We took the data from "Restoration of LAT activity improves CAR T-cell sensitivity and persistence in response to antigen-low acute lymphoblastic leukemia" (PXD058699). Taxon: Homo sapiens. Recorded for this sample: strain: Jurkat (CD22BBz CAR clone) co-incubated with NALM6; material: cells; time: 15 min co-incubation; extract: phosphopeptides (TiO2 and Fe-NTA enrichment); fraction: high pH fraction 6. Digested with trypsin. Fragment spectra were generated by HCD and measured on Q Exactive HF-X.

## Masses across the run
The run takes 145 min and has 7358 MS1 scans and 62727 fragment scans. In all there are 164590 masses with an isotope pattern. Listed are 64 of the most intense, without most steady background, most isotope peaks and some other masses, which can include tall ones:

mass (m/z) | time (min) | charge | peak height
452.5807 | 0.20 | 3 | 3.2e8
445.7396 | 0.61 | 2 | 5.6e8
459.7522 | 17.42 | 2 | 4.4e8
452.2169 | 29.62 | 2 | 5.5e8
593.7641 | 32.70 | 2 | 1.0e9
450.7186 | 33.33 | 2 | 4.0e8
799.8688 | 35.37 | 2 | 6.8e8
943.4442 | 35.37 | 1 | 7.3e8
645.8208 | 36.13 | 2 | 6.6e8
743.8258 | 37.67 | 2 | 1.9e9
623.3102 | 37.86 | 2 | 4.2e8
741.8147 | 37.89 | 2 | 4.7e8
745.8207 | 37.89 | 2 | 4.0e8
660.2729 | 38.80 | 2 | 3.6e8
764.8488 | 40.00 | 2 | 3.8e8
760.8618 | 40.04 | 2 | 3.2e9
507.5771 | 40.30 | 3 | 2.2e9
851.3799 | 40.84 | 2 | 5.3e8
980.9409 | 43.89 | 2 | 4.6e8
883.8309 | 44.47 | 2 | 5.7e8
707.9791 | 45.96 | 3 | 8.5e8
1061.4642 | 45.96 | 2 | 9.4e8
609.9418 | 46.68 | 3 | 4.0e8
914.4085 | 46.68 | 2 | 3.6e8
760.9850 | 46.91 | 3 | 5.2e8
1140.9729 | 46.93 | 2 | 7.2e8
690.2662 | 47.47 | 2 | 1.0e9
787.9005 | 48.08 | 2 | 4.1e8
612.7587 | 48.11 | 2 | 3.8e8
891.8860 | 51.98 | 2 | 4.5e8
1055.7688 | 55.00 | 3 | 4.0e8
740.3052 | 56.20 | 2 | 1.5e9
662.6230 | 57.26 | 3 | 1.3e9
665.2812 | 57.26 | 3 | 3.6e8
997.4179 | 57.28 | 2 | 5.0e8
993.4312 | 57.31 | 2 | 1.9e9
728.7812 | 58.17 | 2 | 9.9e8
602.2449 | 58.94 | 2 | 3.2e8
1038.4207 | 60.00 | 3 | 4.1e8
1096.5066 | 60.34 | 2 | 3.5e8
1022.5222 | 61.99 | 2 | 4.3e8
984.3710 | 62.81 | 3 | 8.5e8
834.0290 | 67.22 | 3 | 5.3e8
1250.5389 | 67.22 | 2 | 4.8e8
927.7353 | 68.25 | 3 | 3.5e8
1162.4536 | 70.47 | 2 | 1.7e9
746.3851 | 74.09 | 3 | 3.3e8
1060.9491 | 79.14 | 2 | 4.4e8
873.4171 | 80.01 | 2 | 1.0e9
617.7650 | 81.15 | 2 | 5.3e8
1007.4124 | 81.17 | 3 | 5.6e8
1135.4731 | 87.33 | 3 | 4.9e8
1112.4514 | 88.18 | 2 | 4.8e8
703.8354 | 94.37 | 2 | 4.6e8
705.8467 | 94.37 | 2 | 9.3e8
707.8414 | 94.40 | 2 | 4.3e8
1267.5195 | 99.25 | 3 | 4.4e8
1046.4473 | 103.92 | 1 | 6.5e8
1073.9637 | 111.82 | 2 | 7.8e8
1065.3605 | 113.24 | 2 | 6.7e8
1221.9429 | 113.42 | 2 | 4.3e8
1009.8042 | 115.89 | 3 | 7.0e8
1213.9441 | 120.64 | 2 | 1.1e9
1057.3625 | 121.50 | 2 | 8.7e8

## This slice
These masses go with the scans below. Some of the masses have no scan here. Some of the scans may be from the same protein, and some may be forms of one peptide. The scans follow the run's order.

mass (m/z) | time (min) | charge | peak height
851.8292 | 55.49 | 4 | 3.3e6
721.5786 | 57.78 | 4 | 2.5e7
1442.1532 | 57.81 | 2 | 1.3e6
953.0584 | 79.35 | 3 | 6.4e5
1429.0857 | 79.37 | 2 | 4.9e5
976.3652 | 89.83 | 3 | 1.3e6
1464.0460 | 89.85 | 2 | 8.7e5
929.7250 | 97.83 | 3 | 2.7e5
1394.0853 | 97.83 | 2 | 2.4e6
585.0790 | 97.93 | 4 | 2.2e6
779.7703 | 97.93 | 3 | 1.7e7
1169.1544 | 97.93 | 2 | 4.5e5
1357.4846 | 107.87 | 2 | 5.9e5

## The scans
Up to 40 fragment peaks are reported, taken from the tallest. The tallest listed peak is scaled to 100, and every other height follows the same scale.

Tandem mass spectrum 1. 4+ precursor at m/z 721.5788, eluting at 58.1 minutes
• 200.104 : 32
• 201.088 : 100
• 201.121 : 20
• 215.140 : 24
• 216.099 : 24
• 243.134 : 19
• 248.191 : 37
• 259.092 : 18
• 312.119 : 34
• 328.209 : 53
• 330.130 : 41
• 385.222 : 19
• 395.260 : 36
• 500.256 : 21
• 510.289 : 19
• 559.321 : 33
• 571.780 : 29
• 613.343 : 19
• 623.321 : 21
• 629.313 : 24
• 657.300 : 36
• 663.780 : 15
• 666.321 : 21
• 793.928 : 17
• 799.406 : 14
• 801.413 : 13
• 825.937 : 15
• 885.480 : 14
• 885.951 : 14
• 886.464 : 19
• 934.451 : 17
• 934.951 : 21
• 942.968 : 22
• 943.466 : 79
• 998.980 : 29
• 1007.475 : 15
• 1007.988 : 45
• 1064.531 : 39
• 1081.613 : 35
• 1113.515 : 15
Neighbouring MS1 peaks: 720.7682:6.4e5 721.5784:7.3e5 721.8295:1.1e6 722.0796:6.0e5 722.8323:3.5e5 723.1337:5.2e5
Rank 1: GAAEEAELEDS[+79.9663]DDEEK[+4.0251]PVK[+4.0251]QDDFPK[+4.0251] (prob. 90%)
From: Tuftelin-interacting protein 11 (TFIP11, Q9UBB9)
Interpreted peaks: 248.19: y2+, 395.26: y3+, 510.29: y4+, 885.48: y7+, 1081.61: y9+, 793.93: y13++, 934.95: y15++, 1113.52: y18++, 200.10: b3+, 885.95: y15-H3PO4++, 943.47: y16-H3PO4++, 1007.99: y17-H3PO4++, 1064.53: y18-H3PO4++, 312.12: int. AEE-H2O, 330.13: int. AEE

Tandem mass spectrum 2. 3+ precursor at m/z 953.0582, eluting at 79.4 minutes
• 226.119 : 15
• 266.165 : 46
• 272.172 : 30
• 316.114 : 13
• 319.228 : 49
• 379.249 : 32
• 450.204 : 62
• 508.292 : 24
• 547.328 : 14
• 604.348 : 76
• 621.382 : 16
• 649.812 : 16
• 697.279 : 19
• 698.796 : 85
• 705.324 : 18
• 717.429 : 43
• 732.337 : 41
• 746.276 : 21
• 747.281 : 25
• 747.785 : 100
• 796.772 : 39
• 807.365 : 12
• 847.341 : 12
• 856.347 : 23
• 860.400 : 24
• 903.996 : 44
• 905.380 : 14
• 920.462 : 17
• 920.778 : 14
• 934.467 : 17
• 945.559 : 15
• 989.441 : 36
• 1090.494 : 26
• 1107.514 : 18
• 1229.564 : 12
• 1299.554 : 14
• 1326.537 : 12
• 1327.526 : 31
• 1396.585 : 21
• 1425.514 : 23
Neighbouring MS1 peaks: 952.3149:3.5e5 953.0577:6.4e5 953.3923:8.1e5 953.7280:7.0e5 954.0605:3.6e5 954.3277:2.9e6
Rank 1: GR[+6.0201]DDPGQQETDS[+79.9663]S[+79.9663]EDEDIIGPMPAK[+4.0251] (prob. 85%)
From: GPALPP motifs-containing protein 1 (GPALPP1, Q8IXQ4)
Interpreted peaks: 319.23: y3+, 547.33: y5+, 604.35: y6+, 717.43: y7+, 450.20: b4+, 732.34: b7+, 860.40: b8+, 989.44: b9+, 1090.49: b10+

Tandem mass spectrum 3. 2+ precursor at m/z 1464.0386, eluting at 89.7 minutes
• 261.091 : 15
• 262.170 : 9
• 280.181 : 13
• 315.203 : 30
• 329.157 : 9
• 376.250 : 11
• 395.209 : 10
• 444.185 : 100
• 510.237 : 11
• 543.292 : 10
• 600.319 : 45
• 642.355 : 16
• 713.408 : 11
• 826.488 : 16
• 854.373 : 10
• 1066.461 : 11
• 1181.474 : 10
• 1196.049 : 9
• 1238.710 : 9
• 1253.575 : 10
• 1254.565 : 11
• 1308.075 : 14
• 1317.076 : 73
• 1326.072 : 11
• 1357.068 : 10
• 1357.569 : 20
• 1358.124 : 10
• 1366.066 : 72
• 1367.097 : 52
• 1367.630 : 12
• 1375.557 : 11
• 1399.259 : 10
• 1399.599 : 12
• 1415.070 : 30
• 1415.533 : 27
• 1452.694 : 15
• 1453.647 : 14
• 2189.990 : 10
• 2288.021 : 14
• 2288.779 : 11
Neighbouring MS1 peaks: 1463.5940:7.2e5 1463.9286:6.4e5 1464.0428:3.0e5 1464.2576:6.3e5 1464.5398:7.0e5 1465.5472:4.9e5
Rank 1: GRDDPGQQET[+79.9663]DS[+79.9663]S[+79.9663]EDEDIIGPMPAK (prob. 85%)
From: GPALPP motifs-containing protein 1 (GPALPP1, Q8IXQ4)
Interpreted peaks: 315.20: y3+, 543.29: y5+, 600.32: y6+, 713.41: y7+, 826.49: y8+, 329.16: b3+, 444.19: b4+, 854.37: b8+, 1066.46: b10-H3PO4+, 1181.47: b11-H3PO4+

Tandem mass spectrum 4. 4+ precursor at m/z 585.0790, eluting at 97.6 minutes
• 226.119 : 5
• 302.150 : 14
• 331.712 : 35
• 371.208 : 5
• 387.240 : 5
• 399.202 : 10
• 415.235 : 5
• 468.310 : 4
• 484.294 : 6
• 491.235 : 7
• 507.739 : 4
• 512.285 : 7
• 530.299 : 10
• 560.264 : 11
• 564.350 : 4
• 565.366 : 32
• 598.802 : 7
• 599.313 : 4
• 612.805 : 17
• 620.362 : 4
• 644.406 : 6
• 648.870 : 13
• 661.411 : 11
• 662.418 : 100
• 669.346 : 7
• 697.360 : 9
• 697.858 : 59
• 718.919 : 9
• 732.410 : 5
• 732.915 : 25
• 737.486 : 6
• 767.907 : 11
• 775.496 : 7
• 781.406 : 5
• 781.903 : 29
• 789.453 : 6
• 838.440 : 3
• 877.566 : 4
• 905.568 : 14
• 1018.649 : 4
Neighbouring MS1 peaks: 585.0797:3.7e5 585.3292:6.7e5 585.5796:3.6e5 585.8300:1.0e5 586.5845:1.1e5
Rank 1: K[+4.0251]QDDS[+79.9663]PPR[+6.0201]PIIGPALPPGFIK[+4.0251] (prob. 99%)
From: GPALPP motifs-containing protein 1 (GPALPP1, Q8IXQ4)
Interpreted peaks: 468.31: y4+, 565.37: y5+, 662.42: y6+, 331.71: y6++, 775.50: y7+, 491.24: b4+, 507.74: b8++, 612.81: b10++, 669.35: b11++, 697.86: b12++, 781.90: b14++, 838.44: b15++, 560.26: b5-H3PO4+, 620.36: b11-H3PO4++, 648.87: b12-H3PO4++, 732.92: b14-H3PO4++, 789.45: b15-H3PO4++, 226.12: int. GPA, 302.15: int. PGF, 399.20: int. PPGF, 415.24: int. PGFI, 512.29: int. PPGFI

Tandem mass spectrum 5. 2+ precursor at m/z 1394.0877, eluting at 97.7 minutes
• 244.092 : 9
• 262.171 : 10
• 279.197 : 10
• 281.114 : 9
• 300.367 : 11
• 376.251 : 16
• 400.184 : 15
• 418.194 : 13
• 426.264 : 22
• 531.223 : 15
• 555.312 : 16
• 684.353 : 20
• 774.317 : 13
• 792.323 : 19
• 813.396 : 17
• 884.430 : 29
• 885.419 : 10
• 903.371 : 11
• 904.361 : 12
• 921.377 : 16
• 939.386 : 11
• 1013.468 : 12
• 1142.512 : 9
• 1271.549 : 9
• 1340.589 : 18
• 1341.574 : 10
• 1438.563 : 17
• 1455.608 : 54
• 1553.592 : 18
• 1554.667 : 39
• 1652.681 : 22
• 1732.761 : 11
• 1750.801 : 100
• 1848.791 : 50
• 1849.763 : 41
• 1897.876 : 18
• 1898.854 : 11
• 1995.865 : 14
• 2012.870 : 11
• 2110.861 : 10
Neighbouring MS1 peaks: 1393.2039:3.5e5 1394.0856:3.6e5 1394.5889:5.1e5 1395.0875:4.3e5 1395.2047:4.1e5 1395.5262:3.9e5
Rank 1: TTQSMQDFPVVDS[+79.9663]EEEAEEEFQK[+4.0251] (prob. 99%)
From: Tuftelin-interacting protein 11 (TFIP11, Q9UBB9)
Interpreted peaks: 279.20: y2+, 426.26: y3+, 555.31: y4+, 684.35: y5+, 813.40: y6+, 884.43: y7+, 1013.47: y8+, 1142.51: y9+, 1271.55: y10+, 1438.56: y11+, 1553.59: y12+, 1652.68: y13+, 1848.79: y15+, 1995.87: y16+, 2110.86: y17+, 418.19: b4+, 792.32: b7+, 939.39: b8+, 262.17: y2-NH3+, 1340.59: y11-H3PO4+, 1455.61: y12-H3PO4+, 1554.67: y13-H3PO4+, 1750.80: y15-H3PO4+, 1897.88: y16-H3PO4+, 2012.87: y17-H3PO4+, 400.18: b4-H2O+, 531.22: b5-H2O+, 774.32: b7-H2O+, 921.38: b8-H2O+, 244.09: int. QD

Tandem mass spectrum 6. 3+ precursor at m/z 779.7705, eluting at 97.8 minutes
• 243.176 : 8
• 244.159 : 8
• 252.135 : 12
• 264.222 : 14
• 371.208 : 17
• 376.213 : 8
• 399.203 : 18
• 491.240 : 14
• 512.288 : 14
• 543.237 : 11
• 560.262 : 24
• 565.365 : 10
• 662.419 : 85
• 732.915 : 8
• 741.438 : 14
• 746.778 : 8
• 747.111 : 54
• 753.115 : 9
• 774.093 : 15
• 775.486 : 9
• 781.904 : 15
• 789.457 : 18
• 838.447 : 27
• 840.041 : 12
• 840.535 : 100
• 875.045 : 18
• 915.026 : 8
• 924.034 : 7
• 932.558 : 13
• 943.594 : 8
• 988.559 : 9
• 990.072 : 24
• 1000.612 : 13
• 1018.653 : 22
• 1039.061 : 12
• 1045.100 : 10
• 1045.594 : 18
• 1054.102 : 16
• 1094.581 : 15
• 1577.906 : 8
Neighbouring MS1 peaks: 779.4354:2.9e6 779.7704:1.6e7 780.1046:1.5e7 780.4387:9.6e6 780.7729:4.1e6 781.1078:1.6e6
The same neutral mass as scan 4, at another charge and at about the same time. The peaks in common include that scan's b4+, b14++, b15++, y5+ and y6+.
Rank 1: K[+4.0251]QDDS[+79.9663]PPR[+6.0201]PIIGPALPPGFIK[+4.0251] (prob. 99%)
From: GPALPP motifs-containing protein 1 (GPALPP1, Q8IXQ4)
Interpreted peaks: 264.22: y2+, 565.37: y5+, 662.42: y6+, 943.59: y9+, 1000.61: y10+, 840.54: y16++, 924.03: y17++, 1039.06: y19++, 376.21: b3+, 491.24: b4+, 781.90: b14++, 838.45: b15++, 875.05: y17-H3PO4++, 932.56: y18-H3PO4++, 990.07: y19-H3PO4++, 1054.10: y20-H3PO4++, 1094.58: y20-NH3++, 243.18: b2-H2O+, 244.16: b2-NH3+, 560.26: b5-H3PO4+, 732.92: b14-H3PO4++, 1577.91: b15-H3PO4+, 789.46: b15-H3PO4++, 915.03: b18-H3PO4++, 988.56: b19-H3PO4++, 1045.10: b20-H3PO4++, 747.11: precursor-H3PO4+++, 774.09: precursor-NH3+++, 252.14: int. PPG, 399.20: int. PPGF, 512.29: int. PPGFI, 1045.59: b20-H3PO4++ M+1

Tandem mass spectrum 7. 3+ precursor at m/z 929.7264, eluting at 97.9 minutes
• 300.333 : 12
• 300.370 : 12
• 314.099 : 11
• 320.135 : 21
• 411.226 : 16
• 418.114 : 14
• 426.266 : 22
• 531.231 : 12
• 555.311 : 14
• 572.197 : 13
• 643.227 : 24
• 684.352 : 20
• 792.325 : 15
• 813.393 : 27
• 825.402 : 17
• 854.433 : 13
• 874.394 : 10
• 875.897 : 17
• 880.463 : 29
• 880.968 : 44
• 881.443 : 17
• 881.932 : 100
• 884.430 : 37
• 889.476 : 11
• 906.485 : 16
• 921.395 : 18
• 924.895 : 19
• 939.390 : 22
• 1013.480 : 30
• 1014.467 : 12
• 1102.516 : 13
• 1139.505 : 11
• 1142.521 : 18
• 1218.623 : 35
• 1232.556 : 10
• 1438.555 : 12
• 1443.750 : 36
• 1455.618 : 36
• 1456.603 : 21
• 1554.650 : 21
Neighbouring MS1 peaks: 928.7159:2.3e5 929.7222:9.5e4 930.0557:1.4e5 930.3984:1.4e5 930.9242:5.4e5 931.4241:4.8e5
Same neutral mass as scan 5, at another charge and at about the same time. Recurring here: that scan's y3+, y4+, y5+, y6+, y7+, y8+, y9+ and y11+.
Rank 1: TTQSMQDFPVVDS[+79.9663]EEEAEEEFQK[+4.0251] (prob. 99%)
From: Tuftelin-interacting protein 11 (TFIP11, Q9UBB9)
Interpreted peaks: 426.27: y3+, 555.31: y4+, 684.35: y5+, 813.39: y6+, 884.43: y7+, 1013.48: y8+, 1142.52: y9+, 1438.56: y11+, 924.90: y15++, 792.33: b7+, 939.39: b8+, 1455.62: y12-H3PO4+, 875.90: y15-H3PO4++, 531.23: b5-H2O+, 921.40: b8-H2O+, 411.23: int. PVVD

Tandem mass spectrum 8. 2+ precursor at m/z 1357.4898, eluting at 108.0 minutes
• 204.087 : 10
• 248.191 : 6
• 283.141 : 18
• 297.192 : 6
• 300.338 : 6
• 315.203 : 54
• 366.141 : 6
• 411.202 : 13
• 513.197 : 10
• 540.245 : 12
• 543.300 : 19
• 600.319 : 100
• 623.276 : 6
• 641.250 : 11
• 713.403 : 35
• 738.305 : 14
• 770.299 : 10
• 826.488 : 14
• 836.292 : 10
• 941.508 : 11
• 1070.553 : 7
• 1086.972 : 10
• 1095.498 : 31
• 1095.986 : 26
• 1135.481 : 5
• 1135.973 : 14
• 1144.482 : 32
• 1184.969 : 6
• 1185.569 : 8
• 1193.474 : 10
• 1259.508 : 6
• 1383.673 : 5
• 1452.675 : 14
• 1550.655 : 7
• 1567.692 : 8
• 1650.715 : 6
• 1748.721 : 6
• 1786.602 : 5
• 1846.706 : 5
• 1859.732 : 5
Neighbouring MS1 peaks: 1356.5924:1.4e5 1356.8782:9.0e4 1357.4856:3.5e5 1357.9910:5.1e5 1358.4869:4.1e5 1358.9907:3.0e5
Against scan 3, this peptide measures about 213.10 Da lighter. Shared peaks include that scan's y3+, y5+, y6+, y7+ and y8+.
Rank 1: DDPGQQET[+79.9663]DS[+79.9663]S[+79.9663]EDEDIIGPMPAK (prob. 90%)
From: GPALPP motifs-containing protein 1 (GPALPP1, Q8IXQ4)
Interpreted peaks: 315.20: y3+, 543.30: y5+, 600.32: y6+, 713.40: y7+, 826.49: y8+, 941.51: y9+, 1070.55: y10+, 1185.57: y11+, 513.20: b5+, 641.25: b6+, 770.30: b7+, 297.19: y3-H2O+, 1383.67: y13-H3PO4+, 1550.66: y14-H3PO4+, 1846.71: y16-H3PO4+, 1193.47: y21-H3PO4++, 283.14: int. PGQ, 411.20: int. PGQQ, 540.25: int. PGQQE

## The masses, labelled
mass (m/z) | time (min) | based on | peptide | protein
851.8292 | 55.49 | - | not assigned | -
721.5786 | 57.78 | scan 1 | GAAEEAELEDS[+79.9663]DDEEK[+4.0251]PVK[+4.0251]QDDFPK[+4.0251] | TFIP11
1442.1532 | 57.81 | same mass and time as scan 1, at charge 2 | GAAEEAELEDS[+79.9663]DDEEK[+4.0251]PVK[+4.0251]QDDFPK[+4.0251] | TFIP11
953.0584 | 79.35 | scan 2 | GR[+6.0201]DDPGQQETDS[+79.9663]S[+79.9663]EDEDIIGPMPAK[+4.0251] | GPALPP1
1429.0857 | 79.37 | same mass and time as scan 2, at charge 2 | GR[+6.0201]DDPGQQETDS[+79.9663]S[+79.9663]EDEDIIGPMPAK[+4.0251] | GPALPP1
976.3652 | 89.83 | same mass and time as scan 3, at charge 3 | GRDDPGQQET[+79.9663]DS[+79.9663]S[+79.9663]EDEDIIGPMPAK | GPALPP1
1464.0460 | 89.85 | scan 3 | GRDDPGQQET[+79.9663]DS[+79.9663]S[+79.9663]EDEDIIGPMPAK | GPALPP1
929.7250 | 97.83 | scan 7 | TTQSMQDFPVVDS[+79.9663]EEEAEEEFQK[+4.0251] | TFIP11
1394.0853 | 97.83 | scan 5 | TTQSMQDFPVVDS[+79.9663]EEEAEEEFQK[+4.0251] | TFIP11
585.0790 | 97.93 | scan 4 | K[+4.0251]QDDS[+79.9663]PPR[+6.0201]PIIGPALPPGFIK[+4.0251] | GPALPP1
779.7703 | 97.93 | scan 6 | K[+4.0251]QDDS[+79.9663]PPR[+6.0201]PIIGPALPPGFIK[+4.0251] | GPALPP1
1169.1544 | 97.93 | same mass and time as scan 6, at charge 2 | K[+4.0251]QDDS[+79.9663]PPR[+6.0201]PIIGPALPPGFIK[+4.0251] | GPALPP1
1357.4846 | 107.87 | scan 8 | DDPGQQET[+79.9663]DS[+79.9663]S[+79.9663]EDEDIIGPMPAK | GPALPP1

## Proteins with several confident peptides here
- Scans 1, 5 and 7: 2 peptides of Tuftelin-interacting protein 11 (TFIP11, Q9UBB9). These scans cover residues 88-112 and 198-220 of its 837 residues.
- Scans 2, 3, 4, 6 and 8: 3 peptides of GPALPP motifs-containing protein 1 (GPALPP1, Q8IXQ4). These scans cover residues 101-121 and 129-153 of its 340 residues.